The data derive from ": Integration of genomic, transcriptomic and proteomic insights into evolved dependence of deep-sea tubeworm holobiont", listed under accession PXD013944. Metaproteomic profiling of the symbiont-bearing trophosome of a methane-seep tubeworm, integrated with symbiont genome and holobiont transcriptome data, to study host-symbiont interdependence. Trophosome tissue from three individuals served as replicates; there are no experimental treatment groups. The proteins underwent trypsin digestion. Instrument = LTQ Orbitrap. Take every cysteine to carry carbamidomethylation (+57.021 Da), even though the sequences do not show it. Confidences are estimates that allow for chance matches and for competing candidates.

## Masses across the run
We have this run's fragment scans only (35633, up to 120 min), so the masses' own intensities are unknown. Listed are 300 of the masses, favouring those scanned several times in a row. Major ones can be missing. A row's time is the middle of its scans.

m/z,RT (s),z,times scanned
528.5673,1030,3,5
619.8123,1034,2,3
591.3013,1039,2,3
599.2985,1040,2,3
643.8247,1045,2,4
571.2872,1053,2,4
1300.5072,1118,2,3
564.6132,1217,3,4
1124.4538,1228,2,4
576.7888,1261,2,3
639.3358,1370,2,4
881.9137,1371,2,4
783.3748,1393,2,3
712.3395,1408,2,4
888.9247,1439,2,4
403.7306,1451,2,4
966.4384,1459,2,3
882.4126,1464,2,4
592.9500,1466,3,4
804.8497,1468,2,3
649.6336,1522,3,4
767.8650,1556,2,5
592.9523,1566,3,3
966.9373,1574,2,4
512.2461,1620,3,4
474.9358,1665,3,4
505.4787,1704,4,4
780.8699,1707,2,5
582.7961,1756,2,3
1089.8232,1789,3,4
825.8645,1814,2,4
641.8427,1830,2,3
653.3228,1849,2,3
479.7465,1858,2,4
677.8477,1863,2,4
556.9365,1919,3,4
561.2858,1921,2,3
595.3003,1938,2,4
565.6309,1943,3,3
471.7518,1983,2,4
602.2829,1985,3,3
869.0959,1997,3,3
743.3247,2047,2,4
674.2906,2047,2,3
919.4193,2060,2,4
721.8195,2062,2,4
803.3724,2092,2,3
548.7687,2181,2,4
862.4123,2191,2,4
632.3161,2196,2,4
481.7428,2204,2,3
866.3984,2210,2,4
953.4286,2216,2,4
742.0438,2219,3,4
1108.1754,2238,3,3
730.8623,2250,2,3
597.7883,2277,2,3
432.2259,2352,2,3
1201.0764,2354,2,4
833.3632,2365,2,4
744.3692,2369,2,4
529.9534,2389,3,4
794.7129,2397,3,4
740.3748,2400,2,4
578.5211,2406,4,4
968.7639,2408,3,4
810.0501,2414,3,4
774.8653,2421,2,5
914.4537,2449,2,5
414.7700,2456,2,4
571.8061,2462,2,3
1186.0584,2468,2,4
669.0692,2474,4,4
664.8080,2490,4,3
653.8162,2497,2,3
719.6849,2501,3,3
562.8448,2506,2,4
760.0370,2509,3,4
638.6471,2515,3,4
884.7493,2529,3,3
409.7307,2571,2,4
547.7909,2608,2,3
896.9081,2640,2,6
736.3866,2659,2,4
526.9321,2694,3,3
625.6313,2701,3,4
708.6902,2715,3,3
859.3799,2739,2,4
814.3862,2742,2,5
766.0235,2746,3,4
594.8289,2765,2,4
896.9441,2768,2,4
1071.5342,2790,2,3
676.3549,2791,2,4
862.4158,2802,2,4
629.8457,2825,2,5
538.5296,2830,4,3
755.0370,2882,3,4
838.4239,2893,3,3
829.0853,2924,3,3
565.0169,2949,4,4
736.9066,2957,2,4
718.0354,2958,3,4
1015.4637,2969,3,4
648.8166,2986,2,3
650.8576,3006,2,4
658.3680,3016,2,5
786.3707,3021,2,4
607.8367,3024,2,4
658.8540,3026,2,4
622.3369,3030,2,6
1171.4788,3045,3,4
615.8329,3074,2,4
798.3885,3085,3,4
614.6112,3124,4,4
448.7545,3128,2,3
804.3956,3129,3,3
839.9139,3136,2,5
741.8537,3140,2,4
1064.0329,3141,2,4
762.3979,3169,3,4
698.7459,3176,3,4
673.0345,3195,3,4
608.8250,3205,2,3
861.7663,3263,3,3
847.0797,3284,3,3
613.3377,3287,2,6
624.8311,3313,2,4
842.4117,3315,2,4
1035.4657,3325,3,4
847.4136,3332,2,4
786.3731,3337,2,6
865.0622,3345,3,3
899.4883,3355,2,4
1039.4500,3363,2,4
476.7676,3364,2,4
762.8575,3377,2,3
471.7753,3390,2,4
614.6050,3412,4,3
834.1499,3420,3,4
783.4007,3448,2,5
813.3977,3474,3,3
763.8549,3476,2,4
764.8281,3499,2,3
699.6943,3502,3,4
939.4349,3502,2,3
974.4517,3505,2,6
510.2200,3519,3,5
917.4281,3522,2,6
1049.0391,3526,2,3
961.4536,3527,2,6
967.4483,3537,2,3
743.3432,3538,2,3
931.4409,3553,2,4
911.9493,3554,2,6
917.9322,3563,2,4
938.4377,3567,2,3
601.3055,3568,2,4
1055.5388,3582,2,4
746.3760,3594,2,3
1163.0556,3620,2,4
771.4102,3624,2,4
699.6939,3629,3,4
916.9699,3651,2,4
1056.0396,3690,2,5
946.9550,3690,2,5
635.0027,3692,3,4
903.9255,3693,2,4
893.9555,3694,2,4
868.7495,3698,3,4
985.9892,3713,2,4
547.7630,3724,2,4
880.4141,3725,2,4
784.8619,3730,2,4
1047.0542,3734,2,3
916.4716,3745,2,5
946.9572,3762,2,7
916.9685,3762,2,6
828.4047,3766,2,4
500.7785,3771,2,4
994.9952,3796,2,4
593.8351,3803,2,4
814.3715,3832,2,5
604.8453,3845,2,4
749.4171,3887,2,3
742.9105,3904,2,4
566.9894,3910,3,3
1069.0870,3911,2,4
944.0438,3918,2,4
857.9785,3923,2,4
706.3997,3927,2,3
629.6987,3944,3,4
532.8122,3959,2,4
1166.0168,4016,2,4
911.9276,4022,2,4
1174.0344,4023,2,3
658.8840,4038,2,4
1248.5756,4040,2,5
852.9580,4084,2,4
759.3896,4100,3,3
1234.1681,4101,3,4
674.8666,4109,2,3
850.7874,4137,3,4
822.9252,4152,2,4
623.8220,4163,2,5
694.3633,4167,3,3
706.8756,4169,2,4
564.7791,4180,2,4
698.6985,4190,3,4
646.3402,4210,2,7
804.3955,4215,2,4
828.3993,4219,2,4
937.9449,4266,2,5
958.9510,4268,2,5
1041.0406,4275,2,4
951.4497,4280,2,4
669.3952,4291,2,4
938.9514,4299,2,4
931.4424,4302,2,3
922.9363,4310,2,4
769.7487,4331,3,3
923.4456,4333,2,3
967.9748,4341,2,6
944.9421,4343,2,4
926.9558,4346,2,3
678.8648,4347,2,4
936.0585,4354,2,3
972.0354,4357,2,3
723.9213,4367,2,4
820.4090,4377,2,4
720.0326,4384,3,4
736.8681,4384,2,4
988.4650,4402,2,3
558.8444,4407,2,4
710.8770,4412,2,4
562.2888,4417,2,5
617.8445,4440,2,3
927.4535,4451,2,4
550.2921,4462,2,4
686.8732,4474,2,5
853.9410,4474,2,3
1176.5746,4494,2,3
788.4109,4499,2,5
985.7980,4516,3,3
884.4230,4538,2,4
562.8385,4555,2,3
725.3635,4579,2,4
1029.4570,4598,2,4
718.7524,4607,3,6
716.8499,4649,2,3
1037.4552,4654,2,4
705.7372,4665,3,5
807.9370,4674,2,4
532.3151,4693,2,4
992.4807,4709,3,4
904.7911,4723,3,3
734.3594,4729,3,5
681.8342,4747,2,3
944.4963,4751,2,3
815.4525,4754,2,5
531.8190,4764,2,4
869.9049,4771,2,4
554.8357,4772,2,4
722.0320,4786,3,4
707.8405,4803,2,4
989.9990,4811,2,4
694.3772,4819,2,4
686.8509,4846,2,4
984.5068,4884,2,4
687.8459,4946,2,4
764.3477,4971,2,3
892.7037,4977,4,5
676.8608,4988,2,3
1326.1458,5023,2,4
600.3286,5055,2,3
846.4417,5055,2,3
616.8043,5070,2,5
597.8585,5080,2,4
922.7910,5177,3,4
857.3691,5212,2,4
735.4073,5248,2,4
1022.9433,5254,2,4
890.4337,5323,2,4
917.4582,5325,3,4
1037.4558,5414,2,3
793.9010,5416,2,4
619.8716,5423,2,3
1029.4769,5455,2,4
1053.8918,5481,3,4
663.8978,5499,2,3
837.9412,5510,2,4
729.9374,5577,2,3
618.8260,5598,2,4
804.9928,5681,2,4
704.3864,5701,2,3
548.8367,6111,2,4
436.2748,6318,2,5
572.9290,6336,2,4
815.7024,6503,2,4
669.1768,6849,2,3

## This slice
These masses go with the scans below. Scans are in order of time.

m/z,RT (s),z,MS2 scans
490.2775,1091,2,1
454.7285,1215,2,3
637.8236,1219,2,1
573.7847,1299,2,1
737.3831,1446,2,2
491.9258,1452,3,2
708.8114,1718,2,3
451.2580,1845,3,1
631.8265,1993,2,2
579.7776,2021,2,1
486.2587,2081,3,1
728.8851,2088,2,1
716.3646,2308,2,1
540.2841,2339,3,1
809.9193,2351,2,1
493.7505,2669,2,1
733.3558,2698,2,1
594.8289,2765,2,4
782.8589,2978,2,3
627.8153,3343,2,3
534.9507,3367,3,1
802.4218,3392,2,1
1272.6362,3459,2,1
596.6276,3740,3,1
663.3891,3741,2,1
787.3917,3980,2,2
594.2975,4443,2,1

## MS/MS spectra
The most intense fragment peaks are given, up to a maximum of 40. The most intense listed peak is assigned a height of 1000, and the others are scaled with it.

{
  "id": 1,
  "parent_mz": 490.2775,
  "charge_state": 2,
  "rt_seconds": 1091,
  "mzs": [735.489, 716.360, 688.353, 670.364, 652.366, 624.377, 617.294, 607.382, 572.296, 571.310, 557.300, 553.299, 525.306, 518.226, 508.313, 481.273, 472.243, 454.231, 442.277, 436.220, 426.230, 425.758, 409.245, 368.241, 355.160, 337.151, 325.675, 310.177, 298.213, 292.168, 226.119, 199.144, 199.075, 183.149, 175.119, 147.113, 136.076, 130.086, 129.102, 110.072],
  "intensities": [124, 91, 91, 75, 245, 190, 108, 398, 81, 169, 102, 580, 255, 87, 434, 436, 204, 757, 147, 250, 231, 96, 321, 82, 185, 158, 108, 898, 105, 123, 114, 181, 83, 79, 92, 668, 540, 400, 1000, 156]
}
Proposed peptides:
1. EDKVVVYK: 0.99
Annotated peaks:
ion	m/z
y1	147.113
y2	310.177
y3	409.245
y4	508.313
y5	607.382
y6 2+	368.241
y7 2+	425.758
b4	472.243
b5	571.310
y1-H2O	129.102
y1-NH3	130.086
y2-H2O	292.168
b3-H2O	355.160
b4-H2O	454.231
b5-H2O	553.299
b6-H2O	652.366
prec-H2O 2+	481.273
internal VV	199.144
internal VVV	298.213
immonium Y	136.076

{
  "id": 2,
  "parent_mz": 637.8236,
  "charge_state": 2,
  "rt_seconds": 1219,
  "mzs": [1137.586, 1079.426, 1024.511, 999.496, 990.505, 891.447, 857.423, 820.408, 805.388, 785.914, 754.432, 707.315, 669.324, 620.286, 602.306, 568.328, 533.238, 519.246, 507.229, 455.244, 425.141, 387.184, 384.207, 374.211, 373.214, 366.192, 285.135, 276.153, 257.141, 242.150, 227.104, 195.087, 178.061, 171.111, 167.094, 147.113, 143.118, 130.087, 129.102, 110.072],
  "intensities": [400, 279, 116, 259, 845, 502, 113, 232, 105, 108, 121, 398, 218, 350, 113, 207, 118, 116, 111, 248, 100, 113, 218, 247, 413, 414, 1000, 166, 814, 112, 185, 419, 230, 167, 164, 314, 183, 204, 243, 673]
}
Proposed peptides:
1. HFVAISTNEEK: 0.99
Annotated peaks:
ion	m/z
y1	147.113
y2	276.153
y4	519.246
y5	620.286
y6	707.315
y7	820.408
y8	891.447
y9	990.505
y10	1137.586
b2	285.135
b3	384.207
b4	455.244
b5	568.328
b9	999.496
y1-H2O	129.102
y1-NH3	130.087
y3-H2O	387.184
b3-H2O	366.192
a2	257.141
immonium H	110.072

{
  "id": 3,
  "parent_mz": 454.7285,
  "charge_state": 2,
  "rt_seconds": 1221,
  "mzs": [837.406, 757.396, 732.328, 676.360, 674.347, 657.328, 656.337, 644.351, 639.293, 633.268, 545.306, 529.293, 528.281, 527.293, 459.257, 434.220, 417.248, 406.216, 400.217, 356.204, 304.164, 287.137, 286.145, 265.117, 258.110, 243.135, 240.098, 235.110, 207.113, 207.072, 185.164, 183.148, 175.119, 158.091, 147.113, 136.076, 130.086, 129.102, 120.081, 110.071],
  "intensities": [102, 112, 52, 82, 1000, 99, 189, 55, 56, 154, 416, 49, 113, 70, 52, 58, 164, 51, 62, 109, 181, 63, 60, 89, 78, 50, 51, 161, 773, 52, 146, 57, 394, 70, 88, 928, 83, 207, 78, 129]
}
Proposed peptides:
1. AYEQLER: 0.99
Annotated peaks:
ion	m/z
y1	175.119
y2	304.164
y3	417.248
y4	545.306
y5	674.347
y6	837.406
b2	235.110
y1-NH3	158.091
y2-NH3	287.137
y3-NH3	400.217
y4-H2O	527.293
y4-NH3	528.281
y5-H2O	656.337
y5-NH3	657.328
a2	207.113
internal EQ-H2O	240.098
internal LE	243.135
internal EQ	258.110
immonium Y	136.076

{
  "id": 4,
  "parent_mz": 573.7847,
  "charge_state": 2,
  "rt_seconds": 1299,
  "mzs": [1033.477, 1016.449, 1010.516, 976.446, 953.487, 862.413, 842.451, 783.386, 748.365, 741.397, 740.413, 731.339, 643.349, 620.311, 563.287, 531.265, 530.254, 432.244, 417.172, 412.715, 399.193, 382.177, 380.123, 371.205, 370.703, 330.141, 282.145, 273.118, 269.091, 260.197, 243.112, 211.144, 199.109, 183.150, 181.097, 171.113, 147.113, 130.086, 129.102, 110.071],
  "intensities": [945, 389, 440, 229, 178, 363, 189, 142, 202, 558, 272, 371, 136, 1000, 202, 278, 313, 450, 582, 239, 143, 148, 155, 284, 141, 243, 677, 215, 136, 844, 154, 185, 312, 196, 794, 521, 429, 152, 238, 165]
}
Proposed peptides:
1. IGNNQGMGDIK: 0.99
Annotated peaks:
ion	m/z
y1	147.113
y2	260.197
y4	432.244
y5	563.287
y5 2+	282.145
y6	620.311
y7	748.365
y8	862.413
y9	976.446
y10	1033.477
b2	171.113
b4	399.193
y1-H2O	129.102
y1-NH3	130.086
y7-NH3	731.339
y10-NH3	1016.449
b4-NH3	382.177
a4	371.205

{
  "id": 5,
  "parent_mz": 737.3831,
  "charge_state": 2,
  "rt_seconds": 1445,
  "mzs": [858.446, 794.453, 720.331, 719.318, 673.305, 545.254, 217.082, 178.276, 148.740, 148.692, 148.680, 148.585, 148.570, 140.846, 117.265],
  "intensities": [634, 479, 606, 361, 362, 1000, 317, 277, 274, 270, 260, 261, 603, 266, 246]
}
Proposed peptides:
1. ATSGANLSLIHM(+15.99)NK at M+1: 0.60
Annotated peaks:
ion	m/z
y4	545.254
y7	858.446
y7-CH4SO	794.453

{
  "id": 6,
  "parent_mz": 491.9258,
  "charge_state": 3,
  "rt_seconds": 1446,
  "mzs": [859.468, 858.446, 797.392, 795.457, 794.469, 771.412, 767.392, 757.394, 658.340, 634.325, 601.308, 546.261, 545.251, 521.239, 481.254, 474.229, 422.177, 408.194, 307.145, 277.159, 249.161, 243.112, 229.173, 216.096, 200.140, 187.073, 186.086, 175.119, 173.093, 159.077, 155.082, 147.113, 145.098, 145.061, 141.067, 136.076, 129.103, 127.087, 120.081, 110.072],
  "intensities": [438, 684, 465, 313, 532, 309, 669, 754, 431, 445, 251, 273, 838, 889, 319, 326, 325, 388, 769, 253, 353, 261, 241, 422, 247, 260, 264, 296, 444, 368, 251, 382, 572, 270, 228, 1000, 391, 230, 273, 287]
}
Proposed peptides:
1. ATSGANLSLIHM(+15.99)NK at M+1: 0.99
Annotated peaks:
ion	m/z
y1	147.113
y3	408.194
y4	545.251
y5	658.340
y6	771.412
y7	858.446
b2	173.093
y1-H2O	129.103
y4-CH4SO	481.254
b2-H2O	155.082
a2	145.098
immonium H	110.072

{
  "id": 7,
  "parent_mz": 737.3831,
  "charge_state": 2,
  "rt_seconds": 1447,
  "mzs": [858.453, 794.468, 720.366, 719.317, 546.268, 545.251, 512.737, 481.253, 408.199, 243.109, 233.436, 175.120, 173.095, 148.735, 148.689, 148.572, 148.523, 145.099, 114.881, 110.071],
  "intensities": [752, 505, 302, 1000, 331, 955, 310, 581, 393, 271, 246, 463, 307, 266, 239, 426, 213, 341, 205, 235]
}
Proposed peptides:
1. ATSGANLSLIHM(+15.99)NK at M+1: 0.75
Annotated peaks:
ion	m/z
y3	408.199
y4	545.251
y7	858.453
b2	173.095
y4-CH4SO	481.253
a2	145.099
internal GAN	243.109
immonium H	110.071

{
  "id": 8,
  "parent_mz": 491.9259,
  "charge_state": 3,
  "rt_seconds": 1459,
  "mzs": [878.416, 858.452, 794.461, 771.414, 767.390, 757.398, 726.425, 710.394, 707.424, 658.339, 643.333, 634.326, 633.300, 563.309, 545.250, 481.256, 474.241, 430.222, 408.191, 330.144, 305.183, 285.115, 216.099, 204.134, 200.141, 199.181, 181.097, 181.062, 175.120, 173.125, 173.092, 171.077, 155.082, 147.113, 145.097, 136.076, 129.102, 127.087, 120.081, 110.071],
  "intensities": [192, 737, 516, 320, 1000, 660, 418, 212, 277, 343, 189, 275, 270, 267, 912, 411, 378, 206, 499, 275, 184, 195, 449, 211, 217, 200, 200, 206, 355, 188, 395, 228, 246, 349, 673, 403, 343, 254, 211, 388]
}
Proposed peptides:
1. ATSGANLSLIHM(+15.99)NK at M+1: 0.99
Annotated peaks:
ion	m/z
y1	147.113
y3	408.191
y4	545.250
y5	658.339
y6	771.414
y7	858.452
b2	173.092
y1-H2O	129.102
y4-CH4SO	481.256
y6-CH4SO	707.424
b2-H2O	155.082
a2	145.097
internal SGA	216.099
internal SGAN	330.144
immonium H	110.071

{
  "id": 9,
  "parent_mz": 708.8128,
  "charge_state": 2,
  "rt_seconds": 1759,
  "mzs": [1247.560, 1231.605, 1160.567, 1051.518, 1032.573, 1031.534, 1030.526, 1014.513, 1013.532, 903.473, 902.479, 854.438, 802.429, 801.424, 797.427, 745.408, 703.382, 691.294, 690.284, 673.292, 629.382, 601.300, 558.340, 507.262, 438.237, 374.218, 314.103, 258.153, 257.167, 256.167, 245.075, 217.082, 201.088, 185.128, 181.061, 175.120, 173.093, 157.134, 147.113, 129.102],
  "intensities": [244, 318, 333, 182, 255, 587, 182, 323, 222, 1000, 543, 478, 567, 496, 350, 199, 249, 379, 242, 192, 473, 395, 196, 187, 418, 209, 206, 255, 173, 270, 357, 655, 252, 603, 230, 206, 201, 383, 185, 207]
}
Proposed peptides: unknown

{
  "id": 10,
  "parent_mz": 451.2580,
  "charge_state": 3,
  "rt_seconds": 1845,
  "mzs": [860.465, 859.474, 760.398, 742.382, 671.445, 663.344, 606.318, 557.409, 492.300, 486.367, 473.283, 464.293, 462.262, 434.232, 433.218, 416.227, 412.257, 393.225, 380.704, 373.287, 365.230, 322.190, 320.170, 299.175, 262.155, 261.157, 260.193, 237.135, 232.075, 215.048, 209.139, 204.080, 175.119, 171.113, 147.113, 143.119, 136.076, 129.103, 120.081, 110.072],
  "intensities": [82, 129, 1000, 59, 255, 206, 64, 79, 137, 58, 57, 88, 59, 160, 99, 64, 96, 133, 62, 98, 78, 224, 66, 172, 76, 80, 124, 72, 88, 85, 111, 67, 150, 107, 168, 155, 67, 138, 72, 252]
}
Proposed peptides:
1. VAALHVPGGSSLSR at M+1: 0.99
Annotated peaks:
ion	m/z
y1	175.119
y2	262.155
y4	462.262
y6	606.318
y7	663.344
y8	760.398
y8 2+	380.704
y9	859.474
b2	171.113
b5	492.300
y8-H2O	742.382
a2	143.119
internal HV-CO	209.139
internal HV	237.135
internal ALH	322.190
internal AALH	393.225
immonium H	110.072

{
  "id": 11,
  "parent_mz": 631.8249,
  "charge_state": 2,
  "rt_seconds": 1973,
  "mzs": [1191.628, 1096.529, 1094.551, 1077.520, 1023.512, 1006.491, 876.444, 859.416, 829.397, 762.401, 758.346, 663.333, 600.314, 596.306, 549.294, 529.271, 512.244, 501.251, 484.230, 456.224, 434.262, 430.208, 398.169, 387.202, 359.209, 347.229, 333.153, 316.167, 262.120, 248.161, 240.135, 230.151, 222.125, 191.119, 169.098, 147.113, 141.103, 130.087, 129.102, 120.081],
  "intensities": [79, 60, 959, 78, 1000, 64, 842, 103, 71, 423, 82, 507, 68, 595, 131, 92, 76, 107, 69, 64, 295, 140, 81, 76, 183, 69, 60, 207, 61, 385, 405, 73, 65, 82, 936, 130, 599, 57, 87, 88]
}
Proposed peptides:
1. APAFNVNDSVTK: 0.99
Annotated peaks:
ion	m/z
y1	147.113
y2	248.161
y3	347.229
y4	434.262
y5	549.294
y6	663.333
y7	762.401
y8	876.444
y9	1023.512
y10	1094.551
y11 2+	596.306
b2	169.098
b3	240.135
b4	387.202
b5	501.251
b6	600.314
y1-H2O	129.102
y1-NH3	130.087
y2-H2O	230.151
y8-NH3	859.416
y8-NH3 2+	430.208
y9-NH3	1006.491
y10-NH3	1077.520
b3-H2O	222.125
a2	141.103
a4	359.209
internal FN	262.120
internal PAF	316.167
immonium F	120.081

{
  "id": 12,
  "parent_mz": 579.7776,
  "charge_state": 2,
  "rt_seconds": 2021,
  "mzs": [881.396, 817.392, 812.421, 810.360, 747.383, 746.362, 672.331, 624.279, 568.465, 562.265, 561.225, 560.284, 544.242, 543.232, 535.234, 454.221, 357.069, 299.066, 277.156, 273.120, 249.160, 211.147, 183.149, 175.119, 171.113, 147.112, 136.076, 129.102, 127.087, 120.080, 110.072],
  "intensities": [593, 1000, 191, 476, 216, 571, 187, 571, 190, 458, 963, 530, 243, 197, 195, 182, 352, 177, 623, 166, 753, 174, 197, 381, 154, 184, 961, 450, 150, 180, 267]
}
Proposed peptides:
1. IYAWGM(+15.99)GSTR at M+1: 0.85
Annotated peaks:
ion	m/z
y1	175.119
y6	624.279
y7	810.360
y8	881.396
b2	277.156
y6-CH4SO	560.284
y7-CH4SO	746.362
a2	249.160
immonium Y	136.076

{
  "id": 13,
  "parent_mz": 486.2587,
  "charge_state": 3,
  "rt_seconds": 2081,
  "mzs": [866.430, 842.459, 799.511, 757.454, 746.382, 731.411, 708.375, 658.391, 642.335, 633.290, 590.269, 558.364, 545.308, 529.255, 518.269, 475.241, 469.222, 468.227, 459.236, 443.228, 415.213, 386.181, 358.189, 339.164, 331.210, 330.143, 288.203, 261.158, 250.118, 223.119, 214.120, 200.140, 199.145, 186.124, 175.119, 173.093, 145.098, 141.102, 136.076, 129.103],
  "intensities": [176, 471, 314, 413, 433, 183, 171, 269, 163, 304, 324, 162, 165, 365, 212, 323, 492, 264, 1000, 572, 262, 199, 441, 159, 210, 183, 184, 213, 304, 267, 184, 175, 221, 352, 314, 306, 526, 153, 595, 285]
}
Proposed peptides:
1. ATSGANLSLIHMNK: 0.90
Annotated peaks:
ion	m/z
y2	261.158
y4	529.255
y5	642.335
y7	842.459
b2	173.093
y1-H2O	129.103
a2	145.098

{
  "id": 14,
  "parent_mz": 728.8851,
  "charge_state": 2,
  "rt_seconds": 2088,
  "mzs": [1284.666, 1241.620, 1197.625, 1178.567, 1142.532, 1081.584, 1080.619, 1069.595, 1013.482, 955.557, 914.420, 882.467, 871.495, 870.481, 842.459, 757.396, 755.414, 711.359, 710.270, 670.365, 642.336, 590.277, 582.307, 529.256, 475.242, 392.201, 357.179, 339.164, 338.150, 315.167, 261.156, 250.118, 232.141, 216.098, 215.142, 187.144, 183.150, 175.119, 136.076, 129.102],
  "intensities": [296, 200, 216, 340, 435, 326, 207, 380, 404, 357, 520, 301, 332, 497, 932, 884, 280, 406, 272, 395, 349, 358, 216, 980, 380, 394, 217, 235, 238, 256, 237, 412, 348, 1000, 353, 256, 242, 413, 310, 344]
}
Same neutral mass as scan 13, in a different charge state and at about the same time. Recurring here: scan 13's y2, y4, y5 and y7.
Proposed peptides:
1. ATSGANLSLIHMNK: 0.99
Annotated peaks:
ion	m/z
y2	261.156
y3	392.201
y4	529.256
y5	642.336
y6	755.414
y7	842.459
y8	955.557
y9	1069.595
y11	1197.625
y12	1284.666
y1-H2O	129.102
internal SGA	216.098
internal NLS	315.167

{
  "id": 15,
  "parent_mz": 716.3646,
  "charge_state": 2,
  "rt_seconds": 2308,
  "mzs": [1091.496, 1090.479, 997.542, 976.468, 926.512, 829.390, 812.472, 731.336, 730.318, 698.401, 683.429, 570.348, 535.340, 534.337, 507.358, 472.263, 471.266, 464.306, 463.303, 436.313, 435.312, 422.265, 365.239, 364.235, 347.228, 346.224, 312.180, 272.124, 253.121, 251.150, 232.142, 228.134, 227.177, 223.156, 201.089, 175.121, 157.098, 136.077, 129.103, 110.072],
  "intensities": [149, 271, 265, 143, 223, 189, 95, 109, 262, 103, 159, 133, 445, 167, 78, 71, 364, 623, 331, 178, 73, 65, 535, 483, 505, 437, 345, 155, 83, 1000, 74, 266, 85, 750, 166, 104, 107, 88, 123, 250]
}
Proposed peptides:
1. AEAYANEIVPQAR: 0.99
Annotated peaks:
ion	m/z
y1	175.121
y4	471.266
y5	570.348
y6	683.429
y7	812.472
y8	926.512
y9	997.542
b2	201.089
b3	272.124
immonium Y	136.077

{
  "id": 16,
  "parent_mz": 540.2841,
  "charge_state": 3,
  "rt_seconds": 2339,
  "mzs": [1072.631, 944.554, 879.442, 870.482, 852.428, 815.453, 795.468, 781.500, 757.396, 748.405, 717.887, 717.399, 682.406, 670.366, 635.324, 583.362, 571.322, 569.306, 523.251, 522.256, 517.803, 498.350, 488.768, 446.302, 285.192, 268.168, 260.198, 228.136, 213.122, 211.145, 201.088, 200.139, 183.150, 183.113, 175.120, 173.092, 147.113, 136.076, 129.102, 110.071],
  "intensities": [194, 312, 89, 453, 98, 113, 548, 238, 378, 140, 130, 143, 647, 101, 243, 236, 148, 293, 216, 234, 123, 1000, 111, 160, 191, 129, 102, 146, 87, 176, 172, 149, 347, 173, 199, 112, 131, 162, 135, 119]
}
Proposed peptides:
1. LNDGM(+15.99)GAYVVHSVIK: 0.99
Annotated peaks:
ion	m/z
y1	147.113
y2	260.198
y4	446.302
y5	583.362
y7	781.500
y8	944.554
y10	1072.631
b2	228.136
y1-H2O	129.102
a2	200.139
immonium H	110.071
immonium Y	136.076

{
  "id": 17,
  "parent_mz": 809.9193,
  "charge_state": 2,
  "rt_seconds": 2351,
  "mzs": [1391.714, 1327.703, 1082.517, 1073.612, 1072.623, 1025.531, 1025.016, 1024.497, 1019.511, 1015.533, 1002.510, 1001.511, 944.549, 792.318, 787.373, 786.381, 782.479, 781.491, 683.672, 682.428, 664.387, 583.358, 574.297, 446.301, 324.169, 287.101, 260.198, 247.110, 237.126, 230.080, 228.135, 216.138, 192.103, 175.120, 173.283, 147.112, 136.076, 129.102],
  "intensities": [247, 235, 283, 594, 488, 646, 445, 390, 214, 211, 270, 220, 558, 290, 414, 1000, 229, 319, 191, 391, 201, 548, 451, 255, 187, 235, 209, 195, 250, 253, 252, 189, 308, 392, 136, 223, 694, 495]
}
Same neutral mass as scan 16, in a different charge state and at about the same time. The peaks in common include scan 16's b2, y1, y2, y4, y5, y7, y8 and y10.
Proposed peptides:
1. LNDGM(+15.99)GAYVVHSVIK: 0.99
Annotated peaks:
ion	m/z
y1	147.112
y2	260.198
y4	446.301
y5	583.358
y6	682.428
y7	781.491
y8	944.549
y10	1072.623
y13	1391.714
b2	228.135
y1-H2O	129.102
y13-CH4SO	1327.703
internal NDG	287.101
internal VHS	324.169
immonium Y	136.076

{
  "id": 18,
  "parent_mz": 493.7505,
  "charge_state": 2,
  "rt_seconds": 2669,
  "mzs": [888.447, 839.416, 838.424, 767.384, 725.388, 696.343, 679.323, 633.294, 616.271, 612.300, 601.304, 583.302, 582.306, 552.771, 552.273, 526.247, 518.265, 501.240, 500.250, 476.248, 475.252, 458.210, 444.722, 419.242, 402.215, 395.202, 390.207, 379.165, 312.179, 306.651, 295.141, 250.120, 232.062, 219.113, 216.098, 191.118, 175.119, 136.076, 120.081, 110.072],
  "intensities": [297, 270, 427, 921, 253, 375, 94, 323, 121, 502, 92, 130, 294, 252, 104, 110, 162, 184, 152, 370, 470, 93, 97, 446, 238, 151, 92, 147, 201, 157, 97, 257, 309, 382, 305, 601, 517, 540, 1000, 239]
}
Proposed peptides:
1. FAANYPFR at M+1: 0.99
Annotated peaks:
ion	m/z
y1	175.119
y3	419.242
y4	582.306
y5	696.343
y6	767.384
y7	838.424
b2	219.113
y3-NH3	402.215
y5-NH3	679.323
a2	191.118
immonium F	120.081
immonium Y	136.076

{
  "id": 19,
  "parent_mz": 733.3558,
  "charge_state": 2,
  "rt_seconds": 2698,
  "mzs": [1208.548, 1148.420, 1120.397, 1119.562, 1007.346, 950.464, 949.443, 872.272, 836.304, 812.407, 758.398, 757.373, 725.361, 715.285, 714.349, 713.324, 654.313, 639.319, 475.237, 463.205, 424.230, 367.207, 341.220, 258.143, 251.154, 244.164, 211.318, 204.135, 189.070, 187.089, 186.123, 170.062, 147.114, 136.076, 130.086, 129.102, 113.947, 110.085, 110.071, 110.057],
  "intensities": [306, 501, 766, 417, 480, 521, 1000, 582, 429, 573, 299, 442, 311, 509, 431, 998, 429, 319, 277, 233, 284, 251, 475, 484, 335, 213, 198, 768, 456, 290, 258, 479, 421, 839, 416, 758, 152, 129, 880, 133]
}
Proposed peptides:
1. MGASGIHVGTMGYGK: 0.99
Annotated peaks:
ion	m/z
y1	147.114
y2	204.135
y7	713.324
y8	812.407
y9	949.443
y9 2+	475.237
y11	1119.562
y13 2+	639.319
b2	189.070
b7	654.313
y1-H2O	129.102
y1-NH3	130.086
y2-H2O	186.123
immonium H	110.071
immonium Y	136.076

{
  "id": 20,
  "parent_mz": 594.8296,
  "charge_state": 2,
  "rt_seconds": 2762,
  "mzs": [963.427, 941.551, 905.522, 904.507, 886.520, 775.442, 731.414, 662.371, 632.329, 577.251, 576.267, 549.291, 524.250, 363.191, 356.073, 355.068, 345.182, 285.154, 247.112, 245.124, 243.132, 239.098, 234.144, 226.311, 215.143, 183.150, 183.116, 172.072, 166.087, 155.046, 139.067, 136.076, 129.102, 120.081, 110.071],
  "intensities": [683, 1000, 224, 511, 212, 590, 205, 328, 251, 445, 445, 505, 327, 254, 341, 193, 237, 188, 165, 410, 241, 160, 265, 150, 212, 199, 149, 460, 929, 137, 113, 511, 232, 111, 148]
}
Proposed peptides:
1. GNIEILSVESK: 0.99
Annotated peaks:
ion	m/z
y2	234.144
y3	363.191
y5	549.291
y6	662.371
y7	775.442
y8	904.507
b2	172.072
b3	285.154
y1-H2O	129.102
y3-H2O	345.182
b2-NH3	155.046

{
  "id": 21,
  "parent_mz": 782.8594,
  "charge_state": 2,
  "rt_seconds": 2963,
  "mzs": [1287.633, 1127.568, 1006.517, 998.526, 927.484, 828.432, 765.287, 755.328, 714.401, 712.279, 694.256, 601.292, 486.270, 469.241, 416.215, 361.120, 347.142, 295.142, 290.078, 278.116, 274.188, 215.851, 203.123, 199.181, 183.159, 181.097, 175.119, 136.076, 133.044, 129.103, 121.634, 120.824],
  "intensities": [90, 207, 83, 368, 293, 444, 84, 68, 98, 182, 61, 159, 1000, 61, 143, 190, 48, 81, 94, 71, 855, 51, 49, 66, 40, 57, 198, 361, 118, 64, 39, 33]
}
Proposed peptides:
1. GGYCEAVNLDPDVR: 0.99
Annotated peaks:
ion	m/z
y1	175.119
y2	274.188
y4	486.270
y5	601.292
y7	828.432
y8	927.484
y9	998.526
y10	1127.568
b3	278.116
y4-NH3	469.241
internal CE	290.078
internal CEA	361.120
immonium C(cam)	133.044
immonium Y	136.076

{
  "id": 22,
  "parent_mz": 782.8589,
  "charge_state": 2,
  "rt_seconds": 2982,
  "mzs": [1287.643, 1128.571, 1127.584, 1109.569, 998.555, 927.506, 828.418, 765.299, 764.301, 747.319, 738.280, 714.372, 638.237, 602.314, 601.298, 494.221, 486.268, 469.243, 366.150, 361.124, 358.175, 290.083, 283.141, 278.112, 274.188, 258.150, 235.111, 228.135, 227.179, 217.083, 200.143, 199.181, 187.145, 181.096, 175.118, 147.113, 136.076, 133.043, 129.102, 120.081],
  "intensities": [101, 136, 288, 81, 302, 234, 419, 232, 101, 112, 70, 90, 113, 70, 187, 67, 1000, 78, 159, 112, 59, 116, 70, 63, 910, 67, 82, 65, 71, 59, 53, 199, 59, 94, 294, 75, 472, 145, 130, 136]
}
The same precursor as scan 21 and at about the same time. Recurring here: that scan's b3, y1, y2, y4, y5, y7 and y10.
Proposed peptides:
1. GGYCEAVNLDPDVR: 0.99
Annotated peaks:
ion	m/z
y1	175.118
y2	274.188
y4	486.268
y5	601.298
y6	714.372
y7	828.418
y8	927.506
y10	1127.584
b3	278.112
y4-NH3	469.243
y10-H2O	1109.569
internal NL	228.135
internal CE	290.083
immonium C(cam)	133.043
immonium Y	136.076

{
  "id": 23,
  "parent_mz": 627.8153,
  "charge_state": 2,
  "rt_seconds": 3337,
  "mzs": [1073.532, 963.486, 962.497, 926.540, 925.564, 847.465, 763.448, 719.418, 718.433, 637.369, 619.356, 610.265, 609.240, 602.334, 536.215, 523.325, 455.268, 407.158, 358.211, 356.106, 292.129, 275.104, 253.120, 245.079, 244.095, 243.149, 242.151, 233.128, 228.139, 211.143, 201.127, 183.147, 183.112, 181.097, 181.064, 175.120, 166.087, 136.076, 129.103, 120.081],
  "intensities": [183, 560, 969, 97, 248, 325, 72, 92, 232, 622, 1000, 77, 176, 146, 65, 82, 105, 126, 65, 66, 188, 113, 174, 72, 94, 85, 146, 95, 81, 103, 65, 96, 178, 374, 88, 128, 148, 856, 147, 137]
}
Proposed peptides:
1. YQDEVPLFSR at M+1: 0.99
Annotated peaks:
ion	m/z
y1	175.120
y5	619.356
y6	718.433
y7	847.465
y8	962.497
b2	292.129
b3	407.158
y5-NH3	602.334
y9-NH3	1073.532
b2-NH3	275.104
internal PL	211.143
internal QD	244.095
internal DE	245.079
internal PLF	358.211
immonium F	120.081
immonium Y	136.076

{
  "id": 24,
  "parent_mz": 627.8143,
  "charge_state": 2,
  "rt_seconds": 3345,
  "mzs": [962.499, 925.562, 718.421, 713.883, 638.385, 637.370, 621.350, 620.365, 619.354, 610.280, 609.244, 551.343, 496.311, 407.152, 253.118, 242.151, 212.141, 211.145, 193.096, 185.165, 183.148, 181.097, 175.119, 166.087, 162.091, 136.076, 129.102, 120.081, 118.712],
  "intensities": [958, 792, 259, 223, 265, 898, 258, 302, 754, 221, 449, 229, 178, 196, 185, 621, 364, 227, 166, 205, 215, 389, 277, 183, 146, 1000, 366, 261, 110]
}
Proposed peptides:
1. YQDEVPLFSR at M+1: 0.99
Annotated peaks:
ion	m/z
y1	175.119
y5	619.354
y6	718.421
y8	962.499
b3	407.152
immonium F	120.081
immonium Y	136.076

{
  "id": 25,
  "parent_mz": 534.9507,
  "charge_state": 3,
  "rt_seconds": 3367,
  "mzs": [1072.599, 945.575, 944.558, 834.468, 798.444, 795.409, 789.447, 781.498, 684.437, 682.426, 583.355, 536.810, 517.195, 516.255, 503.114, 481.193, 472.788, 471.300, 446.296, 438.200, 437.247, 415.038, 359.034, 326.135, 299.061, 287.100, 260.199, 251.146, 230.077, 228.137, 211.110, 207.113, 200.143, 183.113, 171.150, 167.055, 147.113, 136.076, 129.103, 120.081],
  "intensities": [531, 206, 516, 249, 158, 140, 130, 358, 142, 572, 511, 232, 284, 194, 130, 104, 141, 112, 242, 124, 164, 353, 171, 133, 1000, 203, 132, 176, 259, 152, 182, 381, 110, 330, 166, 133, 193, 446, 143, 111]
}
Compared with scan 17, the neutral mass is about 15.99 Da lighter. Recurring here: that scan's y1, y2, y4, y5, y6, y7, y8 and y10.
Proposed peptides:
1. LNDGMGAYVVHSVIK: 0.99
Annotated peaks:
ion	m/z
y1	147.113
y2	260.199
y4	446.296
y5	583.355
y6	682.426
y7	781.498
y8	944.558
y8 2+	472.788
y10	1072.599
y10 2+	536.810
b2	228.137
y1-H2O	129.103
b2-NH3	211.110
b3-NH3	326.135
a2	200.143
internal ND	230.077
internal NDG	287.100
immonium Y	136.076

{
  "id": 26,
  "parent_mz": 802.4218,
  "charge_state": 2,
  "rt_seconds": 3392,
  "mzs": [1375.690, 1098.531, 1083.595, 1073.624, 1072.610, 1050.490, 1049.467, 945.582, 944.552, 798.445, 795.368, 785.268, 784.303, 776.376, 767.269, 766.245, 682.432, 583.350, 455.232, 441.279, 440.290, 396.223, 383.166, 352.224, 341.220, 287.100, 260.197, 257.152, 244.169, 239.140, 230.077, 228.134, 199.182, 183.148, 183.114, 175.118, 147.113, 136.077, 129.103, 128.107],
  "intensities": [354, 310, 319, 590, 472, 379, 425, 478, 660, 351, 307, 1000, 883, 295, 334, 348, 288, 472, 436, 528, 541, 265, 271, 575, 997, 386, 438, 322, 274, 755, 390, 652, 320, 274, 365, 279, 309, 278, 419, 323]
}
Proposed peptides:
1. LNDGMGAYVVHSVIK at M+1: 0.99
Annotated peaks:
ion	m/z
y1	147.113
y2	260.197
y5	583.350
y6	682.432
y8	944.552
y10	1072.610
y13	1375.690
b2	228.134
y1-H2O	129.103
immonium Y	136.077

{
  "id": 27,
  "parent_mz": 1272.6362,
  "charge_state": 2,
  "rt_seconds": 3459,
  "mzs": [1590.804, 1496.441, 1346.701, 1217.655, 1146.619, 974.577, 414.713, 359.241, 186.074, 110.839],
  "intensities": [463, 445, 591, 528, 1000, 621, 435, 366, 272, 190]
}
Proposed peptides:
1. LVQDVANNTNEEAGDGTTAATILAR: 0.60
Annotated peaks:
ion	m/z
y3	359.241
y10	974.577
y12	1146.619
y13	1217.655
y14	1346.701

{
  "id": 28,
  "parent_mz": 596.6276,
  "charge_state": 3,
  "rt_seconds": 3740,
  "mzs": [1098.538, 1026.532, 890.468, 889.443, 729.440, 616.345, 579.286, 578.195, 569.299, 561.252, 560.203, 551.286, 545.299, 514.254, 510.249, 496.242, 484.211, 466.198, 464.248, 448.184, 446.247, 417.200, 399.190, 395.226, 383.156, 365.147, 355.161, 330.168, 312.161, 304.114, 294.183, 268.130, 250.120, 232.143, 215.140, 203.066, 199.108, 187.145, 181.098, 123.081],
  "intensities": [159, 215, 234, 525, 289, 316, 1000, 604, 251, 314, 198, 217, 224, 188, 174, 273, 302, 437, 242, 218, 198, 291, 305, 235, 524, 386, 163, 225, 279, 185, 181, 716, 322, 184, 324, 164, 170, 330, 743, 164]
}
Proposed peptides:
1. M(+15.99)QSDLVAHCLAAIEGR at M+1: 0.40
Annotated peaks:
ion	m/z
y2	232.143
y3 2+	181.098
y5	545.299
y6	616.345
y7	729.440
y8	889.443
y9	1026.532

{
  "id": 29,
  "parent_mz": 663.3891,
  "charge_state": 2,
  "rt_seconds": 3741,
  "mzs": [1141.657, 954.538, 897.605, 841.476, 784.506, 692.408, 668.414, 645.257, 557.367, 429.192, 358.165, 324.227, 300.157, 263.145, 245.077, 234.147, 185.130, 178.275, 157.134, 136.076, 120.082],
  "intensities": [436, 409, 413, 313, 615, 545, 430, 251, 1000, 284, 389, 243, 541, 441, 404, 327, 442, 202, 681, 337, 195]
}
Proposed peptides:
1. ALDEIVQPIISK: 0.99
Annotated peaks:
ion	m/z
y2	234.147
y5	557.367
y7	784.506
y10	1141.657
b2	185.130
b3	300.157
y6-NH3	668.414
a2	157.134
internal DE	245.077
internal LDE	358.165

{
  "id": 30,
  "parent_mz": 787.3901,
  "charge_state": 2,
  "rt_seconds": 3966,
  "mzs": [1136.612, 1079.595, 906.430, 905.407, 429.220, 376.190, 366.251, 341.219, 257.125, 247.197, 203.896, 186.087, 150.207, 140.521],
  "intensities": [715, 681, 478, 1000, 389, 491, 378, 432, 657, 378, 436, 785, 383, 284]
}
Proposed peptides:
1. NAALNAIADDLDSNR at M+1: 0.55
Annotated peaks:
ion	m/z
y3	376.190
y8	905.407
b2	186.087
b3	257.125

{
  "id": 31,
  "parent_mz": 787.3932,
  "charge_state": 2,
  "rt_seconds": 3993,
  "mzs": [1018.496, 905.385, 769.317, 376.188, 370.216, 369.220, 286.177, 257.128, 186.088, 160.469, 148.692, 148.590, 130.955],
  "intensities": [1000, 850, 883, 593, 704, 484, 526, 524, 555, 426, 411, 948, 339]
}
Proposed peptides:
1. NAALNAIADDLDSNR at M+1: 0.70
Annotated peaks:
ion	m/z
y3	376.188
y8	905.385
y9	1018.496
b2	186.088
b3	257.128

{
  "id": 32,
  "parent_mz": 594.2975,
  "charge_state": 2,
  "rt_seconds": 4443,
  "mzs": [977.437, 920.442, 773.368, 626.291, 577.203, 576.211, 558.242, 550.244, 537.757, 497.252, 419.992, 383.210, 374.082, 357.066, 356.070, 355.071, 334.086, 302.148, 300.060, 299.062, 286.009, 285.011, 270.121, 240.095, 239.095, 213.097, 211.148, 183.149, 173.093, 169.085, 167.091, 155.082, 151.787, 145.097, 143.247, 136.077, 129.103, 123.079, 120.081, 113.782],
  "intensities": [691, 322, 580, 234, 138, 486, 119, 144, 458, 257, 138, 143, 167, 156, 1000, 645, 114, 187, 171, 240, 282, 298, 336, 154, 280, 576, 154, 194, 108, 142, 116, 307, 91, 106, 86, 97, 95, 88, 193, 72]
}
Proposed peptides:
1. LPGFFENLGHG: 0.99
Annotated peaks:
ion	m/z
y2	213.097
y3	270.121
y4	383.210
y5	497.252
y6	626.291
y7	773.368
y8	920.442
y9	977.437
y10 2+	537.757
b2	211.148
a2	183.149
internal PG	155.082
immonium F	120.081

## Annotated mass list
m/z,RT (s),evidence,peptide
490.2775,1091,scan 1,EDKVVVYK
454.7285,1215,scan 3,AYEQLER
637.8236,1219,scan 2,HFVAISTNEEK
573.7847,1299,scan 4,IGNNQGMGDIK
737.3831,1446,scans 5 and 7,ATSGANLSLIHM(+15.99)NK at M+1 (uncertain)
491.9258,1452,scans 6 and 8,ATSGANLSLIHM(+15.99)NK at M+1
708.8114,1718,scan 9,unknown
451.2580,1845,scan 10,VAALHVPGGSSLSR at M+1
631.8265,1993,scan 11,APAFNVNDSVTK
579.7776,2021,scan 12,IYAWGM(+15.99)GSTR at M+1
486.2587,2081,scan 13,ATSGANLSLIHMNK
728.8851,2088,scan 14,ATSGANLSLIHMNK
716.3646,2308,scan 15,AEAYANEIVPQAR
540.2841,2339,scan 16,LNDGM(+15.99)GAYVVHSVIK
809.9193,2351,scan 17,LNDGM(+15.99)GAYVVHSVIK
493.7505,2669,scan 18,FAANYPFR at M+1
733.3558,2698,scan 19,MGASGIHVGTMGYGK
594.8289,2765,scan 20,GNIEILSVESK
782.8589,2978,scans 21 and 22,GGYCEAVNLDPDVR
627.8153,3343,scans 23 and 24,YQDEVPLFSR at M+1
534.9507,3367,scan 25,LNDGMGAYVVHSVIK
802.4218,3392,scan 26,LNDGMGAYVVHSVIK at M+1
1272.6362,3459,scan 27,LVQDVANNTNEEAGDGTTAATILAR (uncertain)
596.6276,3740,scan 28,M(+15.99)QSDLVAHCLAAIEGR at M+1 (only a guess)
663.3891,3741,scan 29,ALDEIVQPIISK
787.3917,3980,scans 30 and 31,NAALNAIADDLDSNR at M+1 (uncertain)
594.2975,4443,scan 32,LPGFFENLGHG